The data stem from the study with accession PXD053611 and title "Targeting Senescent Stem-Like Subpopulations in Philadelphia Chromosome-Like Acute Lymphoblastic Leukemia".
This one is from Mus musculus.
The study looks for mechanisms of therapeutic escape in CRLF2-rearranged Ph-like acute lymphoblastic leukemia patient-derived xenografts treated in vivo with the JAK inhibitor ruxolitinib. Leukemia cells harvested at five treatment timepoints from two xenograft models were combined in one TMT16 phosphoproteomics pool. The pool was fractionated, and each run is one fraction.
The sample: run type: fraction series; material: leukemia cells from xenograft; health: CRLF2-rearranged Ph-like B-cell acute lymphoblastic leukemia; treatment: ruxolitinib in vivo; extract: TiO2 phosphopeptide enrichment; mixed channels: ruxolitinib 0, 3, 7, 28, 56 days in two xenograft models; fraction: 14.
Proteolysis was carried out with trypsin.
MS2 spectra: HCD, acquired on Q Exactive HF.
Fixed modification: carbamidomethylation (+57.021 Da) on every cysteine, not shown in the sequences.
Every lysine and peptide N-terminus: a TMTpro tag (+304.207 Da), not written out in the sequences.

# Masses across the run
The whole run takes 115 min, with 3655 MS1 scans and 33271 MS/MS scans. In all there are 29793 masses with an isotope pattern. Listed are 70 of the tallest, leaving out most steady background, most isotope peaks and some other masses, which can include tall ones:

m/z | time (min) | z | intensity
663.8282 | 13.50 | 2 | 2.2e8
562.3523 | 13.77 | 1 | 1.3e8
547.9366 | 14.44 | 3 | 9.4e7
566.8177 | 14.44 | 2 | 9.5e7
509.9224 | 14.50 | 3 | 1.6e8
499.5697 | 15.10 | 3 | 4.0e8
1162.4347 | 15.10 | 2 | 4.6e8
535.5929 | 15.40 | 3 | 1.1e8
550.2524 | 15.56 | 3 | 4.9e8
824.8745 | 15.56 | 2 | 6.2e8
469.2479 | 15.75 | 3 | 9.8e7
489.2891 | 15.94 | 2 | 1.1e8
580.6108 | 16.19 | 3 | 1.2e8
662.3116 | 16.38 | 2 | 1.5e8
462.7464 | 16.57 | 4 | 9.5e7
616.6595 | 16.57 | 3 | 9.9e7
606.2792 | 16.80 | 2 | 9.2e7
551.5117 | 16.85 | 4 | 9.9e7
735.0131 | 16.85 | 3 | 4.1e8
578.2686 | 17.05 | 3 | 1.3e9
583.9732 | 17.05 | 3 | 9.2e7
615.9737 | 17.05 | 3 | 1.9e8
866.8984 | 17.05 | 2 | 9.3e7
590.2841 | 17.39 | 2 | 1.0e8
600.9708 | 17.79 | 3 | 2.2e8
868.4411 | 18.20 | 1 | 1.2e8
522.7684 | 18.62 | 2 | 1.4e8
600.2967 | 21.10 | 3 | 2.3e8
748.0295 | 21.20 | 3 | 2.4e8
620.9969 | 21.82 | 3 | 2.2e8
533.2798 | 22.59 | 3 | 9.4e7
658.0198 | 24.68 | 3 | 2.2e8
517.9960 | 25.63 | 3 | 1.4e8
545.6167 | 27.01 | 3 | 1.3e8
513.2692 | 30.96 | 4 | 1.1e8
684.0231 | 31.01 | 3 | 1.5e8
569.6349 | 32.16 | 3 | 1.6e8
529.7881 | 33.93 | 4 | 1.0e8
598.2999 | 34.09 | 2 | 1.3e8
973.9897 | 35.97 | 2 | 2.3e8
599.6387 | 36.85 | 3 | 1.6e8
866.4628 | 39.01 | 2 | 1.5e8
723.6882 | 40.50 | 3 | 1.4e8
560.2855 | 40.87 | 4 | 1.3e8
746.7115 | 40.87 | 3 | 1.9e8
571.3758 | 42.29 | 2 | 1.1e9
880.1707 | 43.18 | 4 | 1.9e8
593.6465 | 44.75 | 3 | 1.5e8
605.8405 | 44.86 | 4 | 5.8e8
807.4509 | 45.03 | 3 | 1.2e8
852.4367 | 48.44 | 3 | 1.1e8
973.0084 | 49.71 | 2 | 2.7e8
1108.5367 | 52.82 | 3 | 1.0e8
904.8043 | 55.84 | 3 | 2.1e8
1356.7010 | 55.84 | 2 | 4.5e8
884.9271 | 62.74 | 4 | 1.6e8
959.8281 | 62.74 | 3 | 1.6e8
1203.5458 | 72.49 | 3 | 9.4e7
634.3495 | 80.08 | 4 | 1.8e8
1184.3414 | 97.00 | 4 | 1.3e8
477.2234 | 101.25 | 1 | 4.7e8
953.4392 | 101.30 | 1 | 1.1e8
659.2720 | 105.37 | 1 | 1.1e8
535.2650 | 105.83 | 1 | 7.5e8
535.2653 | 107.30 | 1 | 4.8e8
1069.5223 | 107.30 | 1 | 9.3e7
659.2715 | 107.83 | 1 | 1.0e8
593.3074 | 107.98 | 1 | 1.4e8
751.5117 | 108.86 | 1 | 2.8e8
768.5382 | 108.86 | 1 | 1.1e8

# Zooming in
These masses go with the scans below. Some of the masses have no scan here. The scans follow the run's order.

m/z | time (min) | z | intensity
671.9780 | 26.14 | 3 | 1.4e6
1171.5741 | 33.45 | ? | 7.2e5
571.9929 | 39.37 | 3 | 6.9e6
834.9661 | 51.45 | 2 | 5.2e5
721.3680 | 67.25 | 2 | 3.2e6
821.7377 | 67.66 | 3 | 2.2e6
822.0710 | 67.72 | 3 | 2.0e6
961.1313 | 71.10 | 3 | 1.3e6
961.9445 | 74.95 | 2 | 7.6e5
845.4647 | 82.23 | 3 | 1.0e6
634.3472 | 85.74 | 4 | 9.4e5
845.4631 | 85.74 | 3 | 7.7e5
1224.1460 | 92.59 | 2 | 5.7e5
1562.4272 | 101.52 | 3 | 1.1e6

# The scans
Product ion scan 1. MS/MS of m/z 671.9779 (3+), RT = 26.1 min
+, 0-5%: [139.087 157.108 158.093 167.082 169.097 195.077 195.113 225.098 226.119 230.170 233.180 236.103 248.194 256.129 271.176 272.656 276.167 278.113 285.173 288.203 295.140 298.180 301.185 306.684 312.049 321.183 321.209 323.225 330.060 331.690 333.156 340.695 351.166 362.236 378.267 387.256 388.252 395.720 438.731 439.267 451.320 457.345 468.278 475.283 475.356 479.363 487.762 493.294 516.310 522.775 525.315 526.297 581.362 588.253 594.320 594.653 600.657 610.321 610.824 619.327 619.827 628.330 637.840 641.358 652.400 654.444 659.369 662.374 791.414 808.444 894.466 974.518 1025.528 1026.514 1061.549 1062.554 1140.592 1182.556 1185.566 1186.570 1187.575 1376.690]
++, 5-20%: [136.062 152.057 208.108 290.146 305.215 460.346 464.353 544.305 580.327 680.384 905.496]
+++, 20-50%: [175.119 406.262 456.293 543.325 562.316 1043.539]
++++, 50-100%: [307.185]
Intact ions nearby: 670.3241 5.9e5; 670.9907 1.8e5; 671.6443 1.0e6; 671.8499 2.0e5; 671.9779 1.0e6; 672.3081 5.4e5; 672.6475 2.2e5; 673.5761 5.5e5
Ranked matches:
1. TSS[+79.9663]PPSS[+79.9663]PQHSPALR at M+1	90%
Peak labels:
y(1)-H2O+ 157.11
y(1)-NH3+ 158.09
y(1)+ 175.12
int SPA 256.13
y(2)-NH3+ 271.18
y(2)+ 288.20
intact tag 305.22
y(6)-H2O++ 331.69
y(6)++ 340.70
a(1)+ 378.27
y(7)-H2O++ 395.72
b(1)+ 406.26
y(4)-NH3+ 439.27
y(4)+ 456.29
b(2)-H2O+ 475.28
y(9)-H3PO4++ 487.76
b(2)+ 493.29
y(5)-H2O+ 525.32
y(5)-NH3+ 526.30
y(5)+ 543.33
b(3)-H3PO4+ 562.32
y(12)-H3PO4++ 628.33
b(4)-H3PO4+ 659.37
y(6)-H2O+ 662.37
y(6)+ 680.38
y(7)-NH3+ 791.41
y(7)+ 808.44
y(8)+ 905.50
y(9)-H3PO4+ 974.52
y(10)-H3PO4+ 1061.55
y(10)-H3PO4+ isotope 1062.55

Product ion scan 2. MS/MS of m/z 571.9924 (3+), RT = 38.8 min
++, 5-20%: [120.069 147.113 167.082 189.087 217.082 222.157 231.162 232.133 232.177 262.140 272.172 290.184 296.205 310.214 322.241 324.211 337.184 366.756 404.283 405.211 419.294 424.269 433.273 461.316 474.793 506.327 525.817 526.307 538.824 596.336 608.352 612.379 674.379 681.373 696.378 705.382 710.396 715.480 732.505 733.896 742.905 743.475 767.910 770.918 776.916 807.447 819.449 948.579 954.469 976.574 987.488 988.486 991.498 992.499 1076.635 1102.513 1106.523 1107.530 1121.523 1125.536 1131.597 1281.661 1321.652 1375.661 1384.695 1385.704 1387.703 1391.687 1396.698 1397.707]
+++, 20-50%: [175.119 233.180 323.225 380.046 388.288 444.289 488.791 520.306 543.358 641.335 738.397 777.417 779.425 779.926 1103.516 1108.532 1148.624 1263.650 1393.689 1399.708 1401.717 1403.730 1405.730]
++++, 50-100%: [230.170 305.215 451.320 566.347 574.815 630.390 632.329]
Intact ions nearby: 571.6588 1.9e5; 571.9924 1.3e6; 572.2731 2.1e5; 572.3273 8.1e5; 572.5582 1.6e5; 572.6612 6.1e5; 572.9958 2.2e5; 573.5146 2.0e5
Ranked matches:
1. RVSISEGDDK	99%
Peak labels:
b(1)++ 231.16
intact tag 305.22
b(3)++ 324.21
b(5)++ 424.27
y(1)+ 451.32
b(1)+ 461.32
b(6)++ 488.79
b(2)-NH3+ 543.36
y(2)+ 566.35
b(8)++ 574.82
b(3)-NH3+ 630.39
b(9)++ 632.33
y(3)+ 681.37
y(4)+ 738.40
b(4)-NH3+ 743.48
a(6)+ 948.58
y(6)+ 954.47
b(6)+ 976.57
b(8)-NH3+ 1131.60
b(8)+ 1148.62
b(9)+ 1263.65

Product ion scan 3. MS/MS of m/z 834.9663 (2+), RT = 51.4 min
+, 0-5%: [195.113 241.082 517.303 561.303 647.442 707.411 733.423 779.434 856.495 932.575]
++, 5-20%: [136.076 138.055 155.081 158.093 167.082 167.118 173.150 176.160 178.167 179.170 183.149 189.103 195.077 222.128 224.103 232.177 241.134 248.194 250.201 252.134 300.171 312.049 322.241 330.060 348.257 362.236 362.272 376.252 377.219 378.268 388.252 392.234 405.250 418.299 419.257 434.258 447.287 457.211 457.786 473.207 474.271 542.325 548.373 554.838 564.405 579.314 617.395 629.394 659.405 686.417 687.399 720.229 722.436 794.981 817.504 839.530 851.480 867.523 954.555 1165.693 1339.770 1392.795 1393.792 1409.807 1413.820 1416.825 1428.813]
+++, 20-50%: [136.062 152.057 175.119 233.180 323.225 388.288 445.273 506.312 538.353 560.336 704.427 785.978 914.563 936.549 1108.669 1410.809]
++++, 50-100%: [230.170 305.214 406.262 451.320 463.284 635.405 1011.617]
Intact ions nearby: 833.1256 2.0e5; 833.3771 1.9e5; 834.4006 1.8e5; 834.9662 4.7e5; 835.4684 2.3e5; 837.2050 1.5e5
Ranked matches:
1. TGPPPIS[+79.9663]PSK	99%
Peak labels:
int GP 155.08
int PP-CO 167.12
int PP 195.11
int GPP 252.13
intact tag 305.21
a(1)+ 378.27
int PPPI 405.25
b(1)+ 406.26
b(2)-H2O+ 445.27
y(1)+ 451.32
y(6)-H3PO4++ 457.79
b(2)+ 463.28
y(7)-H3PO4++ 506.31
y(2)+ 538.35
b(3)-H2O+ 542.33
y(8)-H3PO4++ 554.84
b(3)+ 560.34
y(3)-H2O+ 617.40
y(3)+ 635.41
y(4)-H3PO4+ 704.43
parent-H3PO4++ 785.98
y(5)-H3PO4+ 817.50
a(6)+ 839.53
b(6)+ 867.52
y(6)-H3PO4+ 914.56
b(7)-H3PO4+ 936.55
y(7)-H3PO4+ 1011.62
y(8)-H3PO4+ 1108.67
y(9)-H3PO4+ 1165.69

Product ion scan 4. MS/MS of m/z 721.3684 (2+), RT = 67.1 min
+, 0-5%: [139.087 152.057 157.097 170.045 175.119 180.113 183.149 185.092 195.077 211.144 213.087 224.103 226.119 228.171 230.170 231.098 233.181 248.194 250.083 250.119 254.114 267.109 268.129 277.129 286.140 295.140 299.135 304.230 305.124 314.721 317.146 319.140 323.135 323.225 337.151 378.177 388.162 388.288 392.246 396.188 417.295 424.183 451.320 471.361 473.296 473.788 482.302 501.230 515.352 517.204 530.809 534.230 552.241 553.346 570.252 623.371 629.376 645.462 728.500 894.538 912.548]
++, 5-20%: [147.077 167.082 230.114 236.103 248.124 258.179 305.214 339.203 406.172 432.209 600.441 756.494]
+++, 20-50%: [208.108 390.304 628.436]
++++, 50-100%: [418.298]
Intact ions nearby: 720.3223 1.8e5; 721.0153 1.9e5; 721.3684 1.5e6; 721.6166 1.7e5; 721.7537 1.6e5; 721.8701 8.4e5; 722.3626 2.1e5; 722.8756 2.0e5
Ranked matches:
1. LPLQSS[+79.9663]PSTQ	90%
2. LPLQS[+79.9663]SPSTQ	10%
Peak labels, assuming the first:
y(1)+ 147.08
int PS-CO 157.10
int PS-H2O 167.08
int PL-CO 183.15
int PS 185.09
int PL 211.14
y(2)-H2O+ 230.11
y(2)-NH3+ 231.10
y(2)+ 248.12
int PST-H2O 268.13
int PST 286.14
intact tag 305.21
y(3)-H2O+ 317.15
int PLQ 339.20
a(1)+ 390.30
b(1)+ 418.30
y(4)+ 432.21
y(5)-H3PO4+ 501.23
b(2)+ 515.35
a(3)+ 600.44
b(3)+ 628.44
a(4)+ 728.50
b(4)+ 756.49
b(6)-H3PO4+ 912.55

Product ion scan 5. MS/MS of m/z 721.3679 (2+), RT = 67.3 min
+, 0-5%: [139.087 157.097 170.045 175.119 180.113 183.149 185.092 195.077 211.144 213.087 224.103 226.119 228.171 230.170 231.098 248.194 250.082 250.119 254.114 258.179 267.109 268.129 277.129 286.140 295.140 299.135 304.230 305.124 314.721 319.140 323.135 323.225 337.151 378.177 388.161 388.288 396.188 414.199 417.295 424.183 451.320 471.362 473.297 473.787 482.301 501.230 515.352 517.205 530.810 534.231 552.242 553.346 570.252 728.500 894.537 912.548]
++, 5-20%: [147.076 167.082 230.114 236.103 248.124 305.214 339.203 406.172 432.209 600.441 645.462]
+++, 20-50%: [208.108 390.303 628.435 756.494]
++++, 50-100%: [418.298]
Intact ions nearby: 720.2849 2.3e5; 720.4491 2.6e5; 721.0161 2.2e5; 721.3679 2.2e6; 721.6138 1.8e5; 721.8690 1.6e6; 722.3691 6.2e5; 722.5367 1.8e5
Same precursor as scan 4 and at about the same time. Shared peaks include scan 4's b(1)+, b(2)+, b(3)+, b(4)+, y(1)+, y(2)+ and y(4)+.
Ranked matches:
1. LPLQSS[+79.9663]PSTQ	90%
2. LPLQS[+79.9663]SPSTQ	10%
Peak labels, assuming the first:
y(1)+ 147.08
int PS-CO 157.10
int PS-H2O 167.08
int PL-CO 183.15
int PS 185.09
int PL 211.14
y(2)-H2O+ 230.11
y(2)-NH3+ 231.10
y(2)+ 248.12
int PST-H2O 268.13
int PST 286.14
intact tag 305.21
int PLQ 339.20
a(1)+ 390.30
y(4)-H2O+ 414.20
b(1)+ 418.30
y(4)+ 432.21
y(5)-H3PO4+ 501.23
b(2)+ 515.35
a(3)+ 600.44
b(3)+ 628.44
a(4)+ 728.50
b(4)+ 756.49
b(6)-H3PO4+ 912.55

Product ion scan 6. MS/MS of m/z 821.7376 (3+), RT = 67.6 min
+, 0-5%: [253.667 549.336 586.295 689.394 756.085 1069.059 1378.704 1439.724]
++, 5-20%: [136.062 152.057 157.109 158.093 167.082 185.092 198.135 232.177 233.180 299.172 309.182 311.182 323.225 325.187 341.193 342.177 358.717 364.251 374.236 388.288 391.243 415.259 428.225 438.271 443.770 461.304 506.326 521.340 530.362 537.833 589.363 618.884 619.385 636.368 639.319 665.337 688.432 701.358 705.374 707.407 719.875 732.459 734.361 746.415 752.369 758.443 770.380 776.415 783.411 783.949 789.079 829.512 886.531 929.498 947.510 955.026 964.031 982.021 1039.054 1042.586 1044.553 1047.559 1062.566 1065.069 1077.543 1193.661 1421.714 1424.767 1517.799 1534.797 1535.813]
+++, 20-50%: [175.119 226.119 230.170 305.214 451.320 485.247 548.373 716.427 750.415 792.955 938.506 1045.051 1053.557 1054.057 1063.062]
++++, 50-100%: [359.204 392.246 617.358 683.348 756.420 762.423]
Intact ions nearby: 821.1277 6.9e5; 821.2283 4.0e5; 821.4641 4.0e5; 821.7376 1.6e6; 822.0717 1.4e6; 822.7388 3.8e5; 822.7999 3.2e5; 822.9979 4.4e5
Ranked matches:
1. SPQVLSSSLGVRS[+79.9663]PTGS[+79.9663]PSR	50%
2. SPQVLS[+79.9663]SSLGVRSPTGS[+79.9663]PSR	30%
3. SPQVLSS[+79.9663]SLGVRSPTGS[+79.9663]PSR	10%
Peak labels, assuming the first:
y(1)-H2O+ 157.11
y(1)-NH3+ 158.09
y(1)+ 175.12
intact tag 305.21
int PQV 325.19
y(3)-H2O+ 341.19
y(3)-NH3+ 342.18
y(3)+ 359.20
a(1)+ 364.25
b(1)+ 392.25
y(4)-H3PO4+ 428.23
int PQVL 438.27
a(2)+ 461.30
y(5)-H3PO4+ 485.25
y(6)-H3PO4+ 586.30
a(3)+ 589.36
b(3)+ 617.36
y(7)-H3PO4+ 683.35
a(4)+ 688.43
b(4)+ 716.43
b(12)++ 758.44
parent-H3PO4+++ 789.08
b(13)-H3PO4++ 792.96
b(5)+ 829.51

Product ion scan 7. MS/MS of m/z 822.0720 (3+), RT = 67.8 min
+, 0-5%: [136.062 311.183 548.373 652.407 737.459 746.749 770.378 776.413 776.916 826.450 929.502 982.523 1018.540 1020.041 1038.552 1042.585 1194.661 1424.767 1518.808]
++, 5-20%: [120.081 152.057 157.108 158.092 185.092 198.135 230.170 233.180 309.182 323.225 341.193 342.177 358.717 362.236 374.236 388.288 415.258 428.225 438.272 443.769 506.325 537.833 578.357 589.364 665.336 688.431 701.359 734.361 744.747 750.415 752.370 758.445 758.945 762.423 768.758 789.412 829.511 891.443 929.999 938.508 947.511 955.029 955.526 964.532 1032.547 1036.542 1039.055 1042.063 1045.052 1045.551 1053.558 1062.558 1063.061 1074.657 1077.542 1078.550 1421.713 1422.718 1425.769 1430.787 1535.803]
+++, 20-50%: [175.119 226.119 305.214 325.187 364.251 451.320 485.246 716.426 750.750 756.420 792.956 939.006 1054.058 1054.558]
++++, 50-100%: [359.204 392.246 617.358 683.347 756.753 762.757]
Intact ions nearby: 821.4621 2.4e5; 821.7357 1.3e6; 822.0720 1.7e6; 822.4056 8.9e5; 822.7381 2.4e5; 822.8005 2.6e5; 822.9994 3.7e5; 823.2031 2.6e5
Ranked matches:
1. SPQVLSSSLGVRS[+79.9663]PTGS[+79.9663]PSR at M+1	40%
2. SPQVLS[+79.9663]SSLGVRSPTGS[+79.9663]PSR at M+1	35%
3. SPQVLSS[+79.9663]SLGVRSPTGS[+79.9663]PSR at M+1	10%
4. SPQVLSSS[+79.9663]LGVRSPTGS[+79.9663]PSR at M+1	5%
Peak labels, assuming the first:
y(1)-H2O+ 157.11
y(1)-NH3+ 158.09
y(1)+ 175.12
intact tag 305.21
int PQV 325.19
y(3)-H2O+ 341.19
y(3)-NH3+ 342.18
y(3)+ 359.20
a(1)+ 364.25
b(1)+ 392.25
y(4)-H3PO4+ 428.23
int PQVL 438.27
y(5)-H3PO4+ 485.25
a(3)+ 589.36
b(3)+ 617.36
y(7)-H3PO4+ 683.35
a(4)+ 688.43
b(4)+ 716.43
b(12)++ 758.45
b(12)++ isotope 758.95
b(13)-H3PO4++ 792.96
b(5)+ 829.51

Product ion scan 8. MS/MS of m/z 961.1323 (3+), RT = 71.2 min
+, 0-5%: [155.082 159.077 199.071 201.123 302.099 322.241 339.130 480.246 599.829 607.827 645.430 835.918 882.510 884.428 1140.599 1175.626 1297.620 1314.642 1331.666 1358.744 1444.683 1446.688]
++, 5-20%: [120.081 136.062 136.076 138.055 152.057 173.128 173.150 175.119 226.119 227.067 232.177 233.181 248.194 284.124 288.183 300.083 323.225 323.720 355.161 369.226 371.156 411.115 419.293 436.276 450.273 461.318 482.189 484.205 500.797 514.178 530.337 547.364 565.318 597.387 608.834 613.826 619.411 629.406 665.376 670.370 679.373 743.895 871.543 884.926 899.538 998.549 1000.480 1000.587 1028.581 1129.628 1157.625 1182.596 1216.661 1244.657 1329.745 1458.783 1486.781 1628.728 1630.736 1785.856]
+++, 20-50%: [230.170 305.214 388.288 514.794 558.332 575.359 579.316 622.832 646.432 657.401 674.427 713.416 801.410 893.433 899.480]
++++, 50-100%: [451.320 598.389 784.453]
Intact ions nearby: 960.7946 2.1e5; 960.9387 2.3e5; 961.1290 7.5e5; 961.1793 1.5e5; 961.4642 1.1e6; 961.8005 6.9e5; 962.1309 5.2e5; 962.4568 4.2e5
Ranked matches:
1. RNVPQEESLEDS[+79.9663]DVDADFK	99%
Peak labels:
immonium F 120.08
int SL-CO 173.13
int SL 201.12
int PQ 226.12
b(2)++ 288.18
int DAD 302.10
intact tag 305.21
int PQE 355.16
b(5)++ 450.27
y(1)+ 451.32
b(1)+ 461.32
int PQEE 484.21
b(6)++ 514.79
a(2)+ 547.36
b(2)-NH3+ 558.33
b(2)+ 575.36
b(7)++ 579.32
y(2)+ 598.39
b(8)-H2O++ 613.83
b(8)++ 622.83
a(3)+ 646.43
b(3)-NH3+ 657.40
b(9)-H2O++ 670.37
b(3)+ 674.43
b(9)++ 679.37
y(3)+ 713.42
b(10)++ 743.90
y(4)+ 784.45
b(11)++ 801.41
b(12)-H3PO4++ 835.92
a(5)+ 871.54
b(5)-NH3+ 882.51
b(13)-H3PO4++ 893.43
y(5)+ 899.48
b(5)+ 899.54
y(6)+ 998.55
b(15)-H3PO4++ 1000.48
a(6)+ 1000.59
b(6)+ 1028.58
a(7)+ 1129.63
b(7)-NH3+ 1140.60
b(7)+ 1157.63
y(8)-H3PO4+ 1182.60
a(8)+ 1216.66
b(8)+ 1244.66
y(9)-H3PO4+ 1297.62
a(10)+ 1458.78
b(10)+ 1486.78
b(13)-H3PO4+ 1785.86

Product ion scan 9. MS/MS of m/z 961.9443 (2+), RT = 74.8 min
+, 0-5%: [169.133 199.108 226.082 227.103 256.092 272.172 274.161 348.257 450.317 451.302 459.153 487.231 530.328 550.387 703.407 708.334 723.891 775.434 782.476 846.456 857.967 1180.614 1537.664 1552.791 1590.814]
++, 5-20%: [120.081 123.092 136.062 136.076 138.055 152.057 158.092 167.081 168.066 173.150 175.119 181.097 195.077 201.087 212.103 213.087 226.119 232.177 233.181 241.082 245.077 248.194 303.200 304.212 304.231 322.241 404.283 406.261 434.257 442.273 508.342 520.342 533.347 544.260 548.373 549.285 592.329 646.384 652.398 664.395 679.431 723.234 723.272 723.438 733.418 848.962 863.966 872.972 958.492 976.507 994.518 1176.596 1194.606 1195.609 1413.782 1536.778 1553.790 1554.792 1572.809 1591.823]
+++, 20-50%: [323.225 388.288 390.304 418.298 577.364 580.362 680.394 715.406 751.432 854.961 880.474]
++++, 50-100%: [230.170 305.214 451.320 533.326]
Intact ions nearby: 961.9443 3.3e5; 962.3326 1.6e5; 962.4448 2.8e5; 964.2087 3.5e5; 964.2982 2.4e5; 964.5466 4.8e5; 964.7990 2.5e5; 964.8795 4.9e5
Ranked matches:
1. LDFAENS[+79.9663]SGS[+79.9663]K	90%
2. LDFAENSS[+79.9663]GS[+79.9663]K	5%
Peak labels, assuming the first:
immonium F 120.08
intact tag 305.21
a(1)+ 390.30
b(1)+ 418.30
y(1)+ 451.32
y(2)-H3PO4+ 520.34
b(2)+ 533.33
y(3)-H3PO4+ 577.36
a(3)+ 652.40
y(4)-H3PO4+ 664.40
b(3)+ 680.39
a(4)+ 723.44
b(4)-H2O+ 733.42
b(4)+ 751.43
b(5)+ 880.47
b(6)-H2O+ 976.51
b(6)+ 994.52

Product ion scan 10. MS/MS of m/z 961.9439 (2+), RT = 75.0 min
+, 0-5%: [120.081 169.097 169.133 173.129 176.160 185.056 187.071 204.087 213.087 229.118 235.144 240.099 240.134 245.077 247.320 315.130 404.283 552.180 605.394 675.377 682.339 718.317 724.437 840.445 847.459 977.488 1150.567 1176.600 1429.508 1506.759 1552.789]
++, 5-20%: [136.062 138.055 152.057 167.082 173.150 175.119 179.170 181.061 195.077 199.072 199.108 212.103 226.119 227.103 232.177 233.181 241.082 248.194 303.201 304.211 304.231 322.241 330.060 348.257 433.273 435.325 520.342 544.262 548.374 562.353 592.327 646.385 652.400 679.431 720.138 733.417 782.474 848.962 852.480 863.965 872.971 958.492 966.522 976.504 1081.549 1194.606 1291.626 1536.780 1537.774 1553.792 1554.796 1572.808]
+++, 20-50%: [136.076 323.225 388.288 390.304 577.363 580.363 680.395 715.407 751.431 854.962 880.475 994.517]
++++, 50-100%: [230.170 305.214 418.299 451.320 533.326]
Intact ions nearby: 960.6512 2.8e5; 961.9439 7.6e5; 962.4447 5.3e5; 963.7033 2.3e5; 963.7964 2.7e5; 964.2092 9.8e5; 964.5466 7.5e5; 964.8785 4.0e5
Same precursor as scan 9 and at about the same time. A modification may sit on another residue here, which would move the fragments between the two sites. The peaks in common include scan 9's b(1)+, b(2)+, b(3)+, b(4)+, b(5)+, b(6)+ and y(1)+.
Ranked matches:
1. LDFAENSS[+79.9663]GS[+79.9663]K	95%
Peak labels:
immonium F 120.08
intact tag 305.21
int AEN 315.13
a(1)+ 390.30
b(1)+ 418.30
y(1)+ 451.32
y(2)-H3PO4+ 520.34
b(2)+ 533.33
y(3)-H3PO4+ 577.36
a(3)+ 652.40
b(3)+ 680.40
b(4)-H2O+ 733.42
b(4)+ 751.43
a(5)+ 852.48
b(5)+ 880.48
a(6)+ 966.52
b(6)-H2O+ 976.50
b(6)-NH3+ 977.49
b(6)+ 994.52
b(7)+ 1081.55
b(8)-H3PO4+ 1150.57

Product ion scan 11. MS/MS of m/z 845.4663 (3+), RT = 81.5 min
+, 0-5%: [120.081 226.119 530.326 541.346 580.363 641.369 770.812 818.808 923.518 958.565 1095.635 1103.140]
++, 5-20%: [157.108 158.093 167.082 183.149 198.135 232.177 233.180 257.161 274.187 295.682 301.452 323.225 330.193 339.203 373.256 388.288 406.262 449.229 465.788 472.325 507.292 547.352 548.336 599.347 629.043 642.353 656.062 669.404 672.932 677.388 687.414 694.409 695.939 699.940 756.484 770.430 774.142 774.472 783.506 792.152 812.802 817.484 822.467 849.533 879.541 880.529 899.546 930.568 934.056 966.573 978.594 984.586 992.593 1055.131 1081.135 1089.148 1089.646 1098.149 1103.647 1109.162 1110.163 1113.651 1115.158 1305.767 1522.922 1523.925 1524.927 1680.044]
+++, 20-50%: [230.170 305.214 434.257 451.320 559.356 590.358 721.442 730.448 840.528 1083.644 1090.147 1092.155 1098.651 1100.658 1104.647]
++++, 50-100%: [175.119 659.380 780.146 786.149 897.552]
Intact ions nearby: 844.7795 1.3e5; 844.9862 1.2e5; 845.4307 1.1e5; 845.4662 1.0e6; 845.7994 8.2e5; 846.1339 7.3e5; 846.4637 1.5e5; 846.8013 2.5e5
Ranked matches:
1. ERS[+79.9663]PALKS[+79.9663]PLQSVVVR	99%
Peak labels:
y(1)-H2O+ 157.11
y(1)-NH3+ 158.09
y(1)+ 175.12
y(2)-NH3+ 257.16
y(2)+ 274.19
b(2)++ 295.68
intact tag 305.21
b(3)-H3PO4++ 330.19
int PLQ 339.20
y(3)+ 373.26
a(1)+ 406.26
b(1)+ 434.26
y(4)+ 472.33
y(5)-H2O+ 541.35
y(5)+ 559.36
b(2)+ 590.36
b(3)-H3PO4+ 659.38
y(6)-H2O+ 669.40
y(6)+ 687.41
y(10)-H3PO4++ 699.94
y(11)-H3PO4++ 756.48
b(8)-H3PO4++ 770.43
parent-H3PO4+++ 812.80
y(13)-H3PO4++ 840.53
y(8)-H2O+ 879.54
y(8)-NH3+ 880.53
y(8)+ 897.55
y(9)-H3PO4+ 966.57
y(13)-H3PO4+ 1680.04

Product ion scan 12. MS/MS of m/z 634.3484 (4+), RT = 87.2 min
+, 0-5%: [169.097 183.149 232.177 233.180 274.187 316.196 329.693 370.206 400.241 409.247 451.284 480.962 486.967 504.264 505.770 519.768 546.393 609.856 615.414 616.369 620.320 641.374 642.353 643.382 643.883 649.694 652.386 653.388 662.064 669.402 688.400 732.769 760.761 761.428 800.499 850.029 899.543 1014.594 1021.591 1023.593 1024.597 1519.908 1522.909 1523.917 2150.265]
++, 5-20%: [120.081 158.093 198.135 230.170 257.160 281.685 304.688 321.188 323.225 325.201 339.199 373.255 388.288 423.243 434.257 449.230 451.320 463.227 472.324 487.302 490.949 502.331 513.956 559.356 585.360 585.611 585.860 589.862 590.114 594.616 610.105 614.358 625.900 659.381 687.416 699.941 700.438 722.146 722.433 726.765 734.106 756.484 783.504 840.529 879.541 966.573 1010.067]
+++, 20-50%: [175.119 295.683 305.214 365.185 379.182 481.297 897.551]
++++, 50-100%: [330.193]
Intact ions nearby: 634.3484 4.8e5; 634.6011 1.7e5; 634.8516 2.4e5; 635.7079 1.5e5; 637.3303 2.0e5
Same neutral mass as scan 11, at another charge, but 6 min later. The peaks in common include scan 11's b(2)++, y(1)+, y(2)+, y(3)+, y(4)+, y(5)+, y(6)+ and y(8)+.
Ranked matches:
1. ERS[+79.9663]PALKS[+79.9663]PLQSVVVR	99%
Peak labels:
y(1)-NH3+ 158.09
int PA 169.10
y(1)+ 175.12
y(2)-NH3+ 257.16
y(2)+ 274.19
b(2)++ 295.68
intact tag 305.21
b(3)-H3PO4++ 330.19
y(3)+ 373.26
b(3)++ 379.18
b(1)+ 434.26
b(5)++ 463.23
y(4)+ 472.32
b(7)+++ 490.95
b(6)++ 519.77
int LK 546.39
y(5)+ 559.36
parent-H3PO4++++ 609.86
parent-H3PO4++++ isotope 610.11
b(3)-H3PO4+ 659.38
y(6)-H2O+ 669.40
y(6)+ 687.42
y(10)-H3PO4++ 699.94
y(10)-H3PO4++ isotope 700.44
y(11)-H3PO4++ 756.48
y(7)+ 800.50
y(13)-H3PO4++ 840.53
y(8)-H2O+ 879.54
y(8)+ 897.55
y(9)-H3PO4+ 966.57

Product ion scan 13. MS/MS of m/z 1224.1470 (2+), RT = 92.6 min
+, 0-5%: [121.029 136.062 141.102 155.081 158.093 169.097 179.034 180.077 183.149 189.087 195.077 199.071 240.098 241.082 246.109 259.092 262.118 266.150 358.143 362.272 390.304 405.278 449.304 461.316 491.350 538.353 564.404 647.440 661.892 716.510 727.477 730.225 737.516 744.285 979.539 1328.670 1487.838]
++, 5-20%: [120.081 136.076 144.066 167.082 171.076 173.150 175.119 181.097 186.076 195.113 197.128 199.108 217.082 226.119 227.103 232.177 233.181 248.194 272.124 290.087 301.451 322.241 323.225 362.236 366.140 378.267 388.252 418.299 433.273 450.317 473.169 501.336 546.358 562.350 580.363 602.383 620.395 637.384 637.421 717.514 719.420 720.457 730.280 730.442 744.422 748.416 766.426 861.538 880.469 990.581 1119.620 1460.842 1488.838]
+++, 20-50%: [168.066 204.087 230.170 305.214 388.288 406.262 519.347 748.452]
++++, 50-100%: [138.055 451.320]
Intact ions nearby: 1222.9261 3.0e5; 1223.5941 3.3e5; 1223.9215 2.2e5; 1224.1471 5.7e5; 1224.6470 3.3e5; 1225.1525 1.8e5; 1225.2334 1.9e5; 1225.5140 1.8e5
Ranked matches:
1. TITQIEEFSDVNEGEK	99%
Peak labels:
immonium F 120.08
intact tag 305.21
a(1)+ 378.27
b(1)+ 406.26
y(1)+ 451.32
a(2)+ 491.35
b(2)-H2O+ 501.34
b(2)+ 519.35
y(2)-H2O+ 562.35
y(2)+ 580.36
b(3)-H2O+ 602.38
b(3)+ 620.40
y(3)+ 637.38
a(4)+ 720.46
b(4)-H2O+ 730.44
y(4)-H2O+ 748.42
b(4)+ 748.45
y(4)+ 766.43
b(5)+ 861.54
y(5)+ 880.47
y(6)+ 979.54
b(6)+ 990.58
b(7)+ 1119.62
y(9)+ 1328.67

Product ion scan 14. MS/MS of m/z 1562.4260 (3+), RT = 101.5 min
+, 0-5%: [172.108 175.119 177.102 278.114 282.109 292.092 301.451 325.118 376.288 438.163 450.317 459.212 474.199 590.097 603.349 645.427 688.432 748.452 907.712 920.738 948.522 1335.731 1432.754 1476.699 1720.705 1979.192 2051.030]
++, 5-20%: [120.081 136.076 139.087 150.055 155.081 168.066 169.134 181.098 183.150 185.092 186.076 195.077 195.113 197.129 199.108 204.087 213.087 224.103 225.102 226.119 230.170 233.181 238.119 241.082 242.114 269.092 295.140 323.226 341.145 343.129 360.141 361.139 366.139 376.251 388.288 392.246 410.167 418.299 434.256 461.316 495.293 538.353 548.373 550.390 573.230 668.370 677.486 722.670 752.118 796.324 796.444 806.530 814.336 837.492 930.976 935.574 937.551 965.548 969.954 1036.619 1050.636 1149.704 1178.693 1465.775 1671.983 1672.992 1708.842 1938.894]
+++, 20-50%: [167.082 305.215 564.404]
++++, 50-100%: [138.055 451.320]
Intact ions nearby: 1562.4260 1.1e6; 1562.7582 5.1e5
Ranked matches:
1. RTFQQIQEEEDDDYPGSYS[+79.9663]PQDPSAGPLLTEELIK at M+1	55%
2. RTFQQIQEEEDDDYPGS[+79.9663]YSPQDPSAGPLLTEELIK at M+1	15%
3. RTFQQIQEEEDDDYPGSY[+79.9663]SPQDPSAGPLLTEELIK at M+1	10%
4. RTFQQIQEEEDDDY[+79.9663]PGSYSPQDPSAGPLLTEELIK at M+1	5%
Peak labels, assuming the first:
immonium F 120.08
immonium Y 136.08
int PGS-H2O 224.10
int AGP 226.12
int PGS 242.11
intact tag 305.22
int PQD 341.15
int TEE 360.14
y(1)+ 451.32
b(1)+ 461.32
y(2)+ 564.40
b(8)++ 668.37
y(3)+ 677.49
y(4)+ 806.53
b(4)+ 837.49
y(5)+ 935.57
a(5)+ 937.55
b(5)-NH3+ 948.52
b(5)+ 965.55
b(13)++ 969.95
y(6)+ 1036.62
y(7)+ 1149.70
b(8)+ 1335.73
y(13)+ 1671.98
y(13)+ isotope 1672.99
b(11)+ 1708.84
b(13)+ 1938.89

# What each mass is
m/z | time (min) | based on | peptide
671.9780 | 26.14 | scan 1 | TSS[+79.9663]PPSS[+79.9663]PQHSPALR at M+1
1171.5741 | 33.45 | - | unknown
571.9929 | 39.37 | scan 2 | RVSISEGDDK
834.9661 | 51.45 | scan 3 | TGPPPIS[+79.9663]PSK
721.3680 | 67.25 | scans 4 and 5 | LPLQSS[+79.9663]PSTQ (site uncertain)
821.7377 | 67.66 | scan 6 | SPQVLSSSLGVRS[+79.9663]PTGS[+79.9663]PSR (site uncertain)
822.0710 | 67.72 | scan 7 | SPQVLSSSLGVRS[+79.9663]PTGS[+79.9663]PSR at M+1 (site uncertain)
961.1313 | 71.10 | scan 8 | RNVPQEESLEDS[+79.9663]DVDADFK
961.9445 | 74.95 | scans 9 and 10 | LDFAENSS[+79.9663]GS[+79.9663]K
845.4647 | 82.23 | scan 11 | ERS[+79.9663]PALKS[+79.9663]PLQSVVVR
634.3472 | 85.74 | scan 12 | ERS[+79.9663]PALKS[+79.9663]PLQSVVVR
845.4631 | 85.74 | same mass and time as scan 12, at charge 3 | ERS[+79.9663]PALKS[+79.9663]PLQSVVVR
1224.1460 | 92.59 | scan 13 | TITQIEEFSDVNEGEK
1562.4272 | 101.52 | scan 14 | RTFQQIQEEEDDDYPGSYS[+79.9663]PQDPSAGPLLTEELIK at M+1 (site uncertain)